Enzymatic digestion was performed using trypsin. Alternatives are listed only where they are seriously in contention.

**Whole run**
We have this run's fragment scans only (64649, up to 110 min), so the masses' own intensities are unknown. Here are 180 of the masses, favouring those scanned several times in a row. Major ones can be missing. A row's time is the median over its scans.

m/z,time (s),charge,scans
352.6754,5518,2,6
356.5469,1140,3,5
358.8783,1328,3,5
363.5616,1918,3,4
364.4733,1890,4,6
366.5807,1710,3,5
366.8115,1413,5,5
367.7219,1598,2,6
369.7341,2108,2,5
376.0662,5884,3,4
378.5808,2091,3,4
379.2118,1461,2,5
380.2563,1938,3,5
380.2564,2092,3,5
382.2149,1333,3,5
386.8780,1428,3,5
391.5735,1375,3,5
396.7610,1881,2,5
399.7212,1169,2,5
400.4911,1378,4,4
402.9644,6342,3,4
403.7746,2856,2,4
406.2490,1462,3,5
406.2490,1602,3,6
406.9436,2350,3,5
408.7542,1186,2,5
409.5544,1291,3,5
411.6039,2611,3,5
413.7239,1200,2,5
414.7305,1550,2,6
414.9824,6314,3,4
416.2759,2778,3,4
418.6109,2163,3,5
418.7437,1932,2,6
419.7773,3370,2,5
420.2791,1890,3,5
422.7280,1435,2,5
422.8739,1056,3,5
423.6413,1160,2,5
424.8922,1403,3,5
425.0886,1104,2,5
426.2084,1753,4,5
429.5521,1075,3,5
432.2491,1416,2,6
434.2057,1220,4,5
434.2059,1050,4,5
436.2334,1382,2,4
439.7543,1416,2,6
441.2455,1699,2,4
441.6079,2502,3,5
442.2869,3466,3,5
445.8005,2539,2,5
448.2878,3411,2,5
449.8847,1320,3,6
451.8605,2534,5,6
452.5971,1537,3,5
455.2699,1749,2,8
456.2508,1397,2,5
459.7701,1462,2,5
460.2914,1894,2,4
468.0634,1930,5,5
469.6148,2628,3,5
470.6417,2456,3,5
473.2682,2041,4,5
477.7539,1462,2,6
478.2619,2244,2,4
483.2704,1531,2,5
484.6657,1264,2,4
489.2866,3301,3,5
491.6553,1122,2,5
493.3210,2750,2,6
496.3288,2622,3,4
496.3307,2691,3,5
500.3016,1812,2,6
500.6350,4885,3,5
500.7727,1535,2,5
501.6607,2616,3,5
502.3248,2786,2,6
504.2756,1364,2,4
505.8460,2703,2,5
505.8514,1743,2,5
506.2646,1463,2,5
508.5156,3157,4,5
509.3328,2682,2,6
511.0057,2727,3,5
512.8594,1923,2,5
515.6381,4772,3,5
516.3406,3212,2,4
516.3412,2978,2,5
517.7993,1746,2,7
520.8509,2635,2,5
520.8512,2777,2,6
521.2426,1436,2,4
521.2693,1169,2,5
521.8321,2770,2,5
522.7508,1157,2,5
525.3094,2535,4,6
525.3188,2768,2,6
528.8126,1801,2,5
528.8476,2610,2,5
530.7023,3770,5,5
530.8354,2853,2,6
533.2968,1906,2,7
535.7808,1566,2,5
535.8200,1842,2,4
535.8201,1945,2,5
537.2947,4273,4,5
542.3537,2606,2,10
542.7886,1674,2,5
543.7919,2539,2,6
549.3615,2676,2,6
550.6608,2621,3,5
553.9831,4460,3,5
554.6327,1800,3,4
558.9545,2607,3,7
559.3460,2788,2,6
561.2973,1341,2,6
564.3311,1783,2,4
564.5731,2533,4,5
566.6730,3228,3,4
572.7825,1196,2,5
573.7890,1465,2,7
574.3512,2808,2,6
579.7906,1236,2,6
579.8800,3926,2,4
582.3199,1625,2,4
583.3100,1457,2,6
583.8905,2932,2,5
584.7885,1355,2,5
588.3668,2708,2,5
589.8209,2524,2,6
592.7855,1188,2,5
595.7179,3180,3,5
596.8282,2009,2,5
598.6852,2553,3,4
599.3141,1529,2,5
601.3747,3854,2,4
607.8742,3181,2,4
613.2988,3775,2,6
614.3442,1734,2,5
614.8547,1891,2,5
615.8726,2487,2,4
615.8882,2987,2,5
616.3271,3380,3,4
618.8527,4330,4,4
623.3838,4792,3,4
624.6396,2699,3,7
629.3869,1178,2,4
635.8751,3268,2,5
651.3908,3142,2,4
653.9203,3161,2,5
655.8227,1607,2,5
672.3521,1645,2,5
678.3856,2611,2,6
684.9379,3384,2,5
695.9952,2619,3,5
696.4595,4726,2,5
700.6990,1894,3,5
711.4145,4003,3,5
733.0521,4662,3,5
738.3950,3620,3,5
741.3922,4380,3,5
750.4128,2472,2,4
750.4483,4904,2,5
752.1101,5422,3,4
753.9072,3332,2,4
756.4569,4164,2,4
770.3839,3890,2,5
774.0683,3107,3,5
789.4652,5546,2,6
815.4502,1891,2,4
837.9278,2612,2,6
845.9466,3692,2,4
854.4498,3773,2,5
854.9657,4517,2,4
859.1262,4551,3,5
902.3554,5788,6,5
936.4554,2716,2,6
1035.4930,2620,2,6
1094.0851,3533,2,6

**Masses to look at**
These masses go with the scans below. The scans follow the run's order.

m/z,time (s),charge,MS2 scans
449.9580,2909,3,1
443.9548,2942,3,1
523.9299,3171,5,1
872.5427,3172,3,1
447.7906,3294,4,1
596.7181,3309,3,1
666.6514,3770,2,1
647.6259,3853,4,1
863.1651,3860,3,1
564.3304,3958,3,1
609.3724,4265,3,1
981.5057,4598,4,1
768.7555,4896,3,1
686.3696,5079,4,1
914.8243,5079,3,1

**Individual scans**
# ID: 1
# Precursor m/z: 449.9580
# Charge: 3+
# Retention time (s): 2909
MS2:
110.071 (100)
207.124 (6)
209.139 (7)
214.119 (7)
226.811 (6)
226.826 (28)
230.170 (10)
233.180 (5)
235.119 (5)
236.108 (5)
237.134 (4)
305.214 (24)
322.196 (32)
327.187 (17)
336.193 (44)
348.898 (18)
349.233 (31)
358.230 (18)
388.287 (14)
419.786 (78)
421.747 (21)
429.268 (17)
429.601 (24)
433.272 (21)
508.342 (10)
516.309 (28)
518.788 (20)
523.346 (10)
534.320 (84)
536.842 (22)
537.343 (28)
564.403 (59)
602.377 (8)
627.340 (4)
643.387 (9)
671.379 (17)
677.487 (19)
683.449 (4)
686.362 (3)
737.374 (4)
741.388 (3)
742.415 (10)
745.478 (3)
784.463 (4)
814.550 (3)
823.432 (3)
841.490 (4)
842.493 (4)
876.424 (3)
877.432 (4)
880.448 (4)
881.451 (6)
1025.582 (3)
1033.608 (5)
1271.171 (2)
Match: [TMTpro]-GATHLLK[TMTpro] - 95%
Peak identities:
ion	m/z
y2	564.403
y3	677.487
y4	814.550
b2	433.272
b3	534.320
b4	671.379
b4 2+	336.193
b5	784.463
b3-H2O	516.309
b4-H2O 2+	327.187
a4	643.387
imm. H	110.071
intact tag	305.214

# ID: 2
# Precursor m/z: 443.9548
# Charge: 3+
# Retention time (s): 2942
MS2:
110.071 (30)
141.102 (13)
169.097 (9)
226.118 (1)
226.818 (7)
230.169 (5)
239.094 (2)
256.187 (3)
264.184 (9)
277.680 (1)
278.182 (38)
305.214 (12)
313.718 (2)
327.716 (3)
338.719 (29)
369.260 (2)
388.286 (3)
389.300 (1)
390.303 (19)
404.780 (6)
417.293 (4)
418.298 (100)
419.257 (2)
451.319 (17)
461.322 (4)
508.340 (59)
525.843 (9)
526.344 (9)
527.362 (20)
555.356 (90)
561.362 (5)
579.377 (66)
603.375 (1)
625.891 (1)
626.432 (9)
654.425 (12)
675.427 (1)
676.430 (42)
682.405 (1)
Match: [TMTpro]-IHVPAGK[TMTpro] - 99%
Peak identities:
ion	m/z
y1	451.319
y2	508.340
y3	579.377
y4	676.430
y4 2+	338.719
b1	418.298
b2	555.356
b2 2+	278.182
b3	654.425
b3 2+	327.716
a1	390.303
a2	527.362
a3	626.432
int. PA-CO	141.102
int. PA	169.097
int. PAG	226.118
imm. H	110.071
intact tag	305.214

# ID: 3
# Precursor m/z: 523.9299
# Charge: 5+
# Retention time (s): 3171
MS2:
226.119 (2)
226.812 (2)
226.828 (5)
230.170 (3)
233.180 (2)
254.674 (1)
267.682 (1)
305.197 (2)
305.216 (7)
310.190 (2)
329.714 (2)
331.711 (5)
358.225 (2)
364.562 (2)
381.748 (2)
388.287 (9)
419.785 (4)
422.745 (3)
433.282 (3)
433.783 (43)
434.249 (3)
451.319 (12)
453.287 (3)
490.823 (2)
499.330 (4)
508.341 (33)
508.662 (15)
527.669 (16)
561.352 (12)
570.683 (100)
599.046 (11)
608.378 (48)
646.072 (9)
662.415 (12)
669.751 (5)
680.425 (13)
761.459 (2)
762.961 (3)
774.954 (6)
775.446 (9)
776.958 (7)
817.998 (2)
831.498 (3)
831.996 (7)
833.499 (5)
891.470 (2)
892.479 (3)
Match: [TMTpro]-EK[TMTpro]PQK[TMTpro]GEIIATGK[TMTpro] - 99%
Peak identities:
ion	m/z
y1	451.319
y2	508.341
y2 2+	254.674
y3 2+	305.197
y4	680.425
b2 2+	433.783
b5 3+	508.662
b6 3+	527.669
b7 3+	570.683
b8 3+	608.378
b9 3+	646.072
b10 3+	669.751
y4-H2O	662.415
y4-H2O 2+	331.711
int. PQ	226.119
intact tag	305.216

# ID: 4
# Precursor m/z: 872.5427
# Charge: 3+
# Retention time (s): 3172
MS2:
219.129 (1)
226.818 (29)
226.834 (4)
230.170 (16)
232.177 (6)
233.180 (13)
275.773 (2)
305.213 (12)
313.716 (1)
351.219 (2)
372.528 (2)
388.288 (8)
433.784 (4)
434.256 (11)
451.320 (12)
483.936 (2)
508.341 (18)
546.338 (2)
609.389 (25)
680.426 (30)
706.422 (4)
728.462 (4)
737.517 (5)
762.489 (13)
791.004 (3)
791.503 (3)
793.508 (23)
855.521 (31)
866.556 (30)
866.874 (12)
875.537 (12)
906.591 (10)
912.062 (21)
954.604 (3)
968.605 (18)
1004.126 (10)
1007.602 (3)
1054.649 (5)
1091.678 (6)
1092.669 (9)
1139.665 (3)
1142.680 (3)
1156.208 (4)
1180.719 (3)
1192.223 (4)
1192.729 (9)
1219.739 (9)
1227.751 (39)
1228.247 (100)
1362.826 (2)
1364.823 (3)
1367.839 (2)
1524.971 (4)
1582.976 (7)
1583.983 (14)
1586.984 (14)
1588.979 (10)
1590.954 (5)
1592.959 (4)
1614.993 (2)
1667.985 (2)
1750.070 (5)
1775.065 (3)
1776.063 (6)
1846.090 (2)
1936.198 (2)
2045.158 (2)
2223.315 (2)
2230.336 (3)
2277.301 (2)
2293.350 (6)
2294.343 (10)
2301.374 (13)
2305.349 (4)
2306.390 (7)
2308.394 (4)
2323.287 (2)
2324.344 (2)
Same neutral mass as scan 3, at another charge and at about the same time. The peaks in common include scan 3's b2 2+, y1, y2 and y4.
Match: [TMTpro]-EK[TMTpro]PQK[TMTpro]GEIIATGK[TMTpro] - 99%
Peak identities:
ion	m/z
y1	451.320
y2	508.341
y3	609.389
y4	680.426
y5	793.508
y6	906.591
y9	1524.971
y11	1750.070
y11 2+	875.537
b1	434.256
b2	866.556
b2 2+	433.784
b4	1091.678
b4 2+	546.338
b5 2+	762.489
b6 2+	791.004
b7 2+	855.521
b8 2+	912.062
b9	1936.198
b9 2+	968.605
b10 2+	1004.126
b11 2+	1054.649
precursor-NH3 3+	866.874
intact tag	305.213
b6 2+ isotope	791.503

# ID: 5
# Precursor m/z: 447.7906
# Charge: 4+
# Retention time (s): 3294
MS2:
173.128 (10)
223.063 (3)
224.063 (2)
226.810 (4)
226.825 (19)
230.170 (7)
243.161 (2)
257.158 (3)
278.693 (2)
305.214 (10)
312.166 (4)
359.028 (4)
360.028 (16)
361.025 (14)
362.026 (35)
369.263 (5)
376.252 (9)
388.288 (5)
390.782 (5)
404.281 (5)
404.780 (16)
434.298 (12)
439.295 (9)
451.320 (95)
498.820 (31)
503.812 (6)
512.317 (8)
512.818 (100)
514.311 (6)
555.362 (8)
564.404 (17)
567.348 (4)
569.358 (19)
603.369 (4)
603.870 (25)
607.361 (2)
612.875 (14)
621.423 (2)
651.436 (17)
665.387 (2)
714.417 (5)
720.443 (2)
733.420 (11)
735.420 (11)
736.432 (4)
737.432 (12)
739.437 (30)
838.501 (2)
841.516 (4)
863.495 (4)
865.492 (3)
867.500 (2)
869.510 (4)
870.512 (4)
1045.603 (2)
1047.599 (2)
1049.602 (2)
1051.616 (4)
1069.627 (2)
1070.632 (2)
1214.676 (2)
Match: [TMTpro]-K[TMTpro]ASEISIK[TMTpro] - 99%
Peak identities:
ion	m/z
y1	451.320
y2	564.404
y3	651.436
b1 2+	369.263
b2 2+	404.780
b4 2+	512.818
b5 2+	569.358
b6 2+	612.875
b3-H2O 2+	439.295
b4-H2O 2+	503.812
b6-H2O 2+	603.870
intact tag	305.214

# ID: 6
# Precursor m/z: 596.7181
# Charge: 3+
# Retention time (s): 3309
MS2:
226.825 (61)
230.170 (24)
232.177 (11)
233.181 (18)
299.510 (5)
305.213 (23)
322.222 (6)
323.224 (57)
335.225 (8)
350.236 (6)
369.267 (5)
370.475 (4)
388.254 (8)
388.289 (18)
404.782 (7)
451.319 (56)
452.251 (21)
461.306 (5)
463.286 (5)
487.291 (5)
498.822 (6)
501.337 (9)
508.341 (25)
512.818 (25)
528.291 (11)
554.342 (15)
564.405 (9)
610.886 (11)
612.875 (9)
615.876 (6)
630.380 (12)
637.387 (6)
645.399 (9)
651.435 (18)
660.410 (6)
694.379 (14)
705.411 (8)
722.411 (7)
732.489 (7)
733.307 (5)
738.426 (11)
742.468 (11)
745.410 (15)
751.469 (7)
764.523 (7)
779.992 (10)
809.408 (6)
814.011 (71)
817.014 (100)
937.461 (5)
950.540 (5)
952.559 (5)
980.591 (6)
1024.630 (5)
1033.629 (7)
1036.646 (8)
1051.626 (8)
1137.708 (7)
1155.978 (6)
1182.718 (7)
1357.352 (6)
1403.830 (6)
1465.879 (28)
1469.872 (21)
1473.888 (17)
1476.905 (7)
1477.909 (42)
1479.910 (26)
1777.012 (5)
Same neutral mass as scan 5, at another charge and at about the same time. The peaks in common include scan 5's b1 2+, b2 2+, b4 2+, b6 2+, y1, y2 and y3.
Match: [TMTpro]-K[TMTpro]ASEISIK[TMTpro] - 99%
Peak identities:
ion	m/z
y1	451.319
y2	564.405
y3	651.435
y4	764.523
y6	980.591
y7	1051.626
b1 2+	369.267
b2 2+	404.782
b4	1024.630
b4 2+	512.818
b5	1137.708
b6 2+	612.875
y7-H2O	1033.629
b7-H2O 2+	660.410
intact tag	305.213

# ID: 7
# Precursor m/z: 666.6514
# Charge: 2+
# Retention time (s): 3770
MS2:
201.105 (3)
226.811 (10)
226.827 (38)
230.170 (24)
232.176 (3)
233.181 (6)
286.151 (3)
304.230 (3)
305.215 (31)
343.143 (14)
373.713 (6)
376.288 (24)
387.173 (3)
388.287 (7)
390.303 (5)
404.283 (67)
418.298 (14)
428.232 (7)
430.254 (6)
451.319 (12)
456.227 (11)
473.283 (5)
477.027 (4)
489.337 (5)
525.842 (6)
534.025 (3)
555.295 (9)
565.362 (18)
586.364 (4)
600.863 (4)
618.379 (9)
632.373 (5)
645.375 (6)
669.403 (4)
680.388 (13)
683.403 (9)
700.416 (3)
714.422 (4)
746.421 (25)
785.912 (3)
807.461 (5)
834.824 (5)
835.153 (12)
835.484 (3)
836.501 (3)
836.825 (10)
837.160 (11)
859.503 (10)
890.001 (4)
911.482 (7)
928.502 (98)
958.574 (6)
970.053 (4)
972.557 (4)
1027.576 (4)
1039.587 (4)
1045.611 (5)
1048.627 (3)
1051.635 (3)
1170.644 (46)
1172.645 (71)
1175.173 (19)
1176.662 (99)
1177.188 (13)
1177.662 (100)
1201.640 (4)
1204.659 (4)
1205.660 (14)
Match: no confident match

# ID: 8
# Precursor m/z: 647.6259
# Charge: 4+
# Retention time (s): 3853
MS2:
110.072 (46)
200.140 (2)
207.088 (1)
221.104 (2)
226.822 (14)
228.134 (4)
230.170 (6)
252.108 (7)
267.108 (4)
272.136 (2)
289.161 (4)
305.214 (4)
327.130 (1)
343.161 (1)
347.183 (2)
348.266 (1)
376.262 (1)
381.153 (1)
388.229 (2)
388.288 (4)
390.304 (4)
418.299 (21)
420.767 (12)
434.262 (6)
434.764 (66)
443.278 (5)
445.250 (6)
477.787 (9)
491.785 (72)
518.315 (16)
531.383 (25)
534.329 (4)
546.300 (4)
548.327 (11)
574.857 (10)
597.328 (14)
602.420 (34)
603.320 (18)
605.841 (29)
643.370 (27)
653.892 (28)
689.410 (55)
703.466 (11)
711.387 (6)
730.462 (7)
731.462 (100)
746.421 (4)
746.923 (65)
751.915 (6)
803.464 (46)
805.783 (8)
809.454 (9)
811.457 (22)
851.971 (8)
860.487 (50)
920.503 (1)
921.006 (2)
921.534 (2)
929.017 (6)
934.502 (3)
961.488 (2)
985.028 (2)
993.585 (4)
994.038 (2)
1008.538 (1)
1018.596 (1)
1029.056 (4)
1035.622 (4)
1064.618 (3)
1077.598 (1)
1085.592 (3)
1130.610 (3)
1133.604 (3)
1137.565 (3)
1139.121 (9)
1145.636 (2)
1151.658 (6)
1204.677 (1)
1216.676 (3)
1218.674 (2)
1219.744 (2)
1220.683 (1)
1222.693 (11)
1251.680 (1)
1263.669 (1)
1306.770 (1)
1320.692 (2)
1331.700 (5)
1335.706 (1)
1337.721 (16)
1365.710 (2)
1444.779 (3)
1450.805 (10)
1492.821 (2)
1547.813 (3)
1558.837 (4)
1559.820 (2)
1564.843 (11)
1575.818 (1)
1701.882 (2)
Match: [TMTpro]-LLAEHNLDASAIK[TMTpro]GTGVGGR - 99%
Peak identities:
ion	m/z
y3	289.161
y4	388.229
y5	445.250
y6	546.300
y7	603.320
y8	1035.622
y8 2+	518.315
y9 2+	574.857
y10	1219.744
y11	1306.770
y11 2+	653.892
y12 2+	689.410
y13 2+	746.923
y14 2+	803.464
y15 2+	860.487
y16 2+	929.017
y18 2+	1029.056
y19 2+	1085.592
b1	418.299
b2	531.383
b3	602.420
b4	731.462
b5 2+	434.764
b6 2+	491.785
b7 2+	548.327
b8 2+	605.841
y3-NH3	272.136
y8-NH3	1018.596
y15-NH3 2+	851.971
y16-NH3 2+	920.503
y17-NH3 2+	985.028
b8-NH3 2+	597.328
b11-H2O 2+	711.387
a1	390.304
a4	703.466
precursor-NH3 4+	643.370
int. NL-CO	200.140
int. NL	228.134
int. HN	252.108
int. EH	267.108
int. NLD	343.161
int. EHN	381.153
imm. H	110.072
intact tag	305.214
y16-NH3 2+ isotope	921.006

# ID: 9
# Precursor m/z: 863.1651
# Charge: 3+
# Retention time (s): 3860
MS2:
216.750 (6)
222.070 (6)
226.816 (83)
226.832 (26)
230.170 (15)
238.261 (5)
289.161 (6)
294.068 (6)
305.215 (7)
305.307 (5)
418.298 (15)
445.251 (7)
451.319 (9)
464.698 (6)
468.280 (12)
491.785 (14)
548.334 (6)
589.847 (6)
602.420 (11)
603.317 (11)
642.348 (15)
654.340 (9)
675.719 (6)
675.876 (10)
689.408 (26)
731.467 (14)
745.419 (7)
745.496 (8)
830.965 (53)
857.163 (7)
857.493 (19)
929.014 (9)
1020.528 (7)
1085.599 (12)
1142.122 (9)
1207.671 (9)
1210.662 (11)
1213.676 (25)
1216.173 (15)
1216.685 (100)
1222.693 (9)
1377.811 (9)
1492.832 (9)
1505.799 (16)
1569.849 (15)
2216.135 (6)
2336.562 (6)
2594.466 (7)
The same neutral mass as scan 8, in a different charge state and at about the same time. The peaks in common include scan 8's b6 2+, b7 2+, y3, y5, y7, y12 2+, y16 2+ and y19 2+.
Match: [TMTpro]-LLAEHNLDASAIK[TMTpro]GTGVGGR - 90%
Peak identities:
ion	m/z
y3	289.161
y5	445.251
y7	603.317
y12	1377.811
y12 2+	689.408
y13	1492.832
y16 2+	929.014
y19 2+	1085.599
b1	418.298
b3	602.420
b4	731.467
b6 2+	491.785
b7 2+	548.334
b8	1210.662
b10-H2O 2+	675.876
precursor-H2O 3+	857.163
precursor-NH3 3+	857.493
intact tag	305.215

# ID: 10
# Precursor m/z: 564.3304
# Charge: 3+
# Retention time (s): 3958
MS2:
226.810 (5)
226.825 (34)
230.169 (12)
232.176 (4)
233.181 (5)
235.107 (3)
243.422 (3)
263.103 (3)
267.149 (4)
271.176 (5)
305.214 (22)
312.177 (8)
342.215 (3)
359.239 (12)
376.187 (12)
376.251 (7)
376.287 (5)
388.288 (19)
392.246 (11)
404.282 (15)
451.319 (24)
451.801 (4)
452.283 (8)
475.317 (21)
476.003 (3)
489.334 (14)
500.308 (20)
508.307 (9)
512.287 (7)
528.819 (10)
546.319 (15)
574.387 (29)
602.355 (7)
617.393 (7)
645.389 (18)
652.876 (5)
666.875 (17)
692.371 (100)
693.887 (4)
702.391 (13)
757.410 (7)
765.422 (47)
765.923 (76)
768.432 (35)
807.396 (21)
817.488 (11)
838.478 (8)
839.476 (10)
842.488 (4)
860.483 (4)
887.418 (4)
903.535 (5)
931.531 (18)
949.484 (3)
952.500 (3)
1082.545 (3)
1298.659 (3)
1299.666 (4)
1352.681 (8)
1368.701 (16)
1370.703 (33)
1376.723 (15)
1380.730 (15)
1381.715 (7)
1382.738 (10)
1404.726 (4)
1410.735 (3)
Match: [TMTpro]-FK[TMTpro]N[Deamidated]GFEALR - 99%
Peak identities:
ion	m/z
y3	359.239
y6	692.371
y7	807.396
b1	452.283
b3 2+	500.308
b4 2+	528.819
b5 2+	602.355
b6 2+	666.875
b7 2+	702.391
y2-NH3	271.176
y3-NH3	342.215
intact tag	305.214

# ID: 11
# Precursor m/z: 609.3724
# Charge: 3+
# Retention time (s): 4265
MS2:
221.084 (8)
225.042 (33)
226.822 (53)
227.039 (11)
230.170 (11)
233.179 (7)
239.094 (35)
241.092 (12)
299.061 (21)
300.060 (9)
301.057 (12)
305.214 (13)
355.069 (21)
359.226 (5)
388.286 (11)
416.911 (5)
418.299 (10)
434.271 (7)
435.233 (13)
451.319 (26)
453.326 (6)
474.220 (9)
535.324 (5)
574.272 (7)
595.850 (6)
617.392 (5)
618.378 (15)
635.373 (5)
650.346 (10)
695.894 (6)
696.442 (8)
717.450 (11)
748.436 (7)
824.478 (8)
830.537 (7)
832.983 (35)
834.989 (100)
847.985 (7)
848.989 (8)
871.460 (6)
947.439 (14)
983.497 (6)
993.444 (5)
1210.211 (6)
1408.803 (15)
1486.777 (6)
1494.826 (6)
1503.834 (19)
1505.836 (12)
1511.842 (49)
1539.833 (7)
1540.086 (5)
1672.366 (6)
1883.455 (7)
Match: [TMTpro]-LAEVLEK[TMTpro]PYR - 90%
Peak identities:
ion	m/z
y3	435.233
y4 2+	434.271
y9	1408.803
b1	418.299
b3	618.378
b4	717.450
b5	830.537
b7 2+	696.442
y9-H2O 2+	695.894
intact tag	305.214

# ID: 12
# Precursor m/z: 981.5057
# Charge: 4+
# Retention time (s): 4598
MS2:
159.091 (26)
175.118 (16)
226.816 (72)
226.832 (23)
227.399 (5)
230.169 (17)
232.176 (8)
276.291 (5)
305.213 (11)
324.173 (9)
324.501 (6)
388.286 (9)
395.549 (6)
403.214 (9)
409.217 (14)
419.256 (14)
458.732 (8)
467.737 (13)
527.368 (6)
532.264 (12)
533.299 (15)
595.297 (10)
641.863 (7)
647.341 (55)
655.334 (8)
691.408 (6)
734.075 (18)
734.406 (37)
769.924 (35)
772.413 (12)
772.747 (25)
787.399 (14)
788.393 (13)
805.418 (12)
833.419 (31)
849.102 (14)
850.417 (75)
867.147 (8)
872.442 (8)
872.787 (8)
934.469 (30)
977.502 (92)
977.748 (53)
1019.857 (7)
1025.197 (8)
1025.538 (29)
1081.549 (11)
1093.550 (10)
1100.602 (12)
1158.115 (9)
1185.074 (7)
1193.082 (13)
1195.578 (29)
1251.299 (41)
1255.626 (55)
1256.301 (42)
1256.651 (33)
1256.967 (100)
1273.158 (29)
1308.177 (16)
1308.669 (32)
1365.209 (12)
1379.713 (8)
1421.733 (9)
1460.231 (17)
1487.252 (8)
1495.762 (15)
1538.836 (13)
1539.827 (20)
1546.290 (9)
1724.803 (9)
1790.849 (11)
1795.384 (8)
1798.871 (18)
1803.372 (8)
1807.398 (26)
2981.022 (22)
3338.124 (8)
Match: [TMTpro]-NNNWTFNLANDDNK[TMTpro]DANAK[TMTpro]PSAWSFR - 99%
Peak identities:
ion	m/z
y1	175.118
y3	409.217
y4	595.297
y7	850.417
y8 2+	641.863
y10 2+	734.406
y11	1538.836
y11 2+	769.924
y14 2+	1100.602
y14 3+	734.075
y15 2+	1158.115
y15 3+	772.413
y18 2+	1308.177
y18 3+	872.442
y20 2+	1421.733
b1	419.256
b2	533.299
b3	647.341
b4	833.419
b5	934.469
b6	1081.549
b7	1195.578
b8	1308.669
b9	1379.713
b15 2+	1193.082
b19 3+	1025.197
imm. W	159.091
intact tag	305.213
y15 3+ isotope	772.747
b19 3+ isotope	1025.538
y11 isotope	1539.827

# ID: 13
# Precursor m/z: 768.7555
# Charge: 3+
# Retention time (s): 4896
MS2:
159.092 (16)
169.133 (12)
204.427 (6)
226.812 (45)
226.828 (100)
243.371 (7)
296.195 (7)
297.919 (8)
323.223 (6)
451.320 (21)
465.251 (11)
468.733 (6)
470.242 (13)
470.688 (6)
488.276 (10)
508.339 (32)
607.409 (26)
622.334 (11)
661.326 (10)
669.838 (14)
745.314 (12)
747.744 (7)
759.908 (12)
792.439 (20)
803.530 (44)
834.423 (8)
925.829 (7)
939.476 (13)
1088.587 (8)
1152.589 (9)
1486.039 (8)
Match: [TMTpro]-SETLGM[Oxidation]VNWYPVVGK[TMTpro] - 99%
Peak identities:
ion	m/z
y1	451.320
y2	508.339
y3	607.409
y5	803.530
b3	622.334
b5	792.439
b6	939.476
b8	1152.589
b8-CH4SO	1088.587
int. PVV	296.195
imm. W	159.092

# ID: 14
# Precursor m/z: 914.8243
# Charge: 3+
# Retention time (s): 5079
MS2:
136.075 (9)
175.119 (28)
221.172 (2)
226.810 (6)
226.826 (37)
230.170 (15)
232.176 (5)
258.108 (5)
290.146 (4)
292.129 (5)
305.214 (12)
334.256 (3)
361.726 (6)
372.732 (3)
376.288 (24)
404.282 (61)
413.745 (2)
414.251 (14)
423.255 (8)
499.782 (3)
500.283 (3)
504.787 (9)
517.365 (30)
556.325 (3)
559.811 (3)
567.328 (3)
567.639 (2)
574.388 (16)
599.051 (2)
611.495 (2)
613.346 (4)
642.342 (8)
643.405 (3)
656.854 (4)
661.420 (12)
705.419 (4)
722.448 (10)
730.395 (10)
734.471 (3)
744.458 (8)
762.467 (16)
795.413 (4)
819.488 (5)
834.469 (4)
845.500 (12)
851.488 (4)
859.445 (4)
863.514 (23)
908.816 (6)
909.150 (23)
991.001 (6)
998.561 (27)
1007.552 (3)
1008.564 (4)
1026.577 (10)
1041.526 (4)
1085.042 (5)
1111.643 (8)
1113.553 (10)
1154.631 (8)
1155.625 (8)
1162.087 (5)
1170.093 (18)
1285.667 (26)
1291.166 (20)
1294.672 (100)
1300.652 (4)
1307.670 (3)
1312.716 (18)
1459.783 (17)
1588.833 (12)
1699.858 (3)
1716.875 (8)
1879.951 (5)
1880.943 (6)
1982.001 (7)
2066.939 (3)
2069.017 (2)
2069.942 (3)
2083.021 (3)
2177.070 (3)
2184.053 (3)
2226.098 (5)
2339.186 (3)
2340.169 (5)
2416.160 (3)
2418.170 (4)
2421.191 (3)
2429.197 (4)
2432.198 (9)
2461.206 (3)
Match: [TMTpro]-VIGSTTYQEFSNIFEK[TMTpro]DR - 99%
Peak identities:
ion	m/z
y1	175.119
y2	290.146
y3	722.448
y3 2+	361.726
y4	851.488
y5	998.561
y5 2+	499.782
y6	1111.643
y6 2+	556.325
y7 2+	613.346
y8	1312.716
y9	1459.783
y9 2+	730.395
y10	1588.833
y11	1716.875
y12	1879.951
y13 2+	991.001
y14 2+	1041.526
y15 2+	1085.042
y16	2226.098
y16 2+	1113.553
y17	2339.186
y17 2+	1170.093
b1	404.282
b2	517.365
b3	574.388
b4	661.420
b5	762.467
b6	863.514
b7	1026.577
b8	1154.631
y3-NH3	705.419
y4-NH3	834.469
y11-NH3	1699.858
b4-H2O	643.405
b5-H2O	744.458
b6-H2O	845.500
b7-H2O	1008.564
a1	376.288
a5	734.471
precursor-H2O 3+	908.816
precursor-NH3 3+	909.150
int. QE	258.108
int. YQ	292.129
imm. Y	136.075
intact tag	305.214
y5 2+ isotope	500.283
b8 isotope	1155.625
y12 isotope	1880.943
y17 isotope	2340.169

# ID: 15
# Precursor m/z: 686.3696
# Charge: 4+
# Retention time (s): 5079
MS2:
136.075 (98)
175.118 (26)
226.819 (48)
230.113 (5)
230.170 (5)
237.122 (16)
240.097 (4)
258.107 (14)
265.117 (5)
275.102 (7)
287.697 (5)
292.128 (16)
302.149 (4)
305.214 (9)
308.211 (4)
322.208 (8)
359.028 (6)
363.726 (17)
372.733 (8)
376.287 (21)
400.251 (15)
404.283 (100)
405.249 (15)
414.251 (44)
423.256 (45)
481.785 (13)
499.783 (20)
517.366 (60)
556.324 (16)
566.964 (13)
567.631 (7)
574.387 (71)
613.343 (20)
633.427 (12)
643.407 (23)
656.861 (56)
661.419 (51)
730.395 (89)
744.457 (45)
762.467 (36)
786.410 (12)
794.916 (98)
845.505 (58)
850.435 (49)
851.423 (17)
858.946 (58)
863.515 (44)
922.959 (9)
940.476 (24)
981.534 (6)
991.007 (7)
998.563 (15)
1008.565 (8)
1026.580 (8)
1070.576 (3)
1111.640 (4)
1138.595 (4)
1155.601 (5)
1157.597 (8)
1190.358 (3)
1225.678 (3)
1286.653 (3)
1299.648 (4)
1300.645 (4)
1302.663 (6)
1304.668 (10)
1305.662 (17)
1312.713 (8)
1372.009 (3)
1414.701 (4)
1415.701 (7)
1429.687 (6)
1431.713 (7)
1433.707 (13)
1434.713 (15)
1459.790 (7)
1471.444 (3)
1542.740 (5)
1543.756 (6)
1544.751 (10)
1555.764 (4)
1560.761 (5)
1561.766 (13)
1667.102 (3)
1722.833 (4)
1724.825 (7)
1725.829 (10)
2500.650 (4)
The same neutral mass as scan 14, at another charge and at about the same time. Recurring here: that scan's y5 2+, y6, y6 2+, y7 2+, y8, y9, y9 2+ and y13 2+.
Match: [TMTpro]-VIGSTTYQEFSNIFEK[TMTpro]DR - 99%
Peak identities:
ion	m/z
y1	175.118
y5	998.563
y5 2+	499.783
y6	1111.640
y6 2+	556.324
y7	1225.678
y7 2+	613.343
y8	1312.713
y8 2+	656.861
y9	1459.790
y9 2+	730.395
y10 2+	794.916
y11 2+	858.946
y12 2+	940.476
y13 2+	991.007
b1	404.283
b2	517.366
b3	574.387
b4	661.419
b5	762.467
b6	863.515
b7	1026.580
y5-NH3	981.534
y10-NH3 2+	786.410
y11-NH3 2+	850.435
b4-H2O	643.407
b5-H2O	744.457
b6-H2O	845.505
b7-H2O	1008.565
a1	376.287
a4	633.427
int. QE-CO	230.113
int. TY-CO	237.122
int. QE-H2O	240.097
int. QE	258.107
int. TY	265.117
int. YQ	292.128
imm. Y	136.075
intact tag	305.214

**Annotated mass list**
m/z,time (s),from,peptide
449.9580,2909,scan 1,[TMTpro]-GATHLLK[TMTpro]
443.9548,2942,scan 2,[TMTpro]-IHVPAGK[TMTpro]
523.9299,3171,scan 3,[TMTpro]-EK[TMTpro]PQK[TMTpro]GEIIATGK[TMTpro]
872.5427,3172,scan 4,[TMTpro]-EK[TMTpro]PQK[TMTpro]GEIIATGK[TMTpro]
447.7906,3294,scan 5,[TMTpro]-K[TMTpro]ASEISIK[TMTpro]
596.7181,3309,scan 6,[TMTpro]-K[TMTpro]ASEISIK[TMTpro]
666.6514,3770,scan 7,unknown
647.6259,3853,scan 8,[TMTpro]-LLAEHNLDASAIK[TMTpro]GTGVGGR
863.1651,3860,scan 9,[TMTpro]-LLAEHNLDASAIK[TMTpro]GTGVGGR
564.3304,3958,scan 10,[TMTpro]-FK[TMTpro]N[Deamidated]GFEALR
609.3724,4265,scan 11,[TMTpro]-LAEVLEK[TMTpro]PYR
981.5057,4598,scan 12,[TMTpro]-NNNWTFNLANDDNK[TMTpro]DANAK[TMTpro]PSAWSFR
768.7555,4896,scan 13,[TMTpro]-SETLGM[Oxidation]VNWYPVVGK[TMTpro]
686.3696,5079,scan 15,[TMTpro]-VIGSTTYQEFSNIFEK[TMTpro]DR
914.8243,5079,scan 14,[TMTpro]-VIGSTTYQEFSNIFEK[TMTpro]DR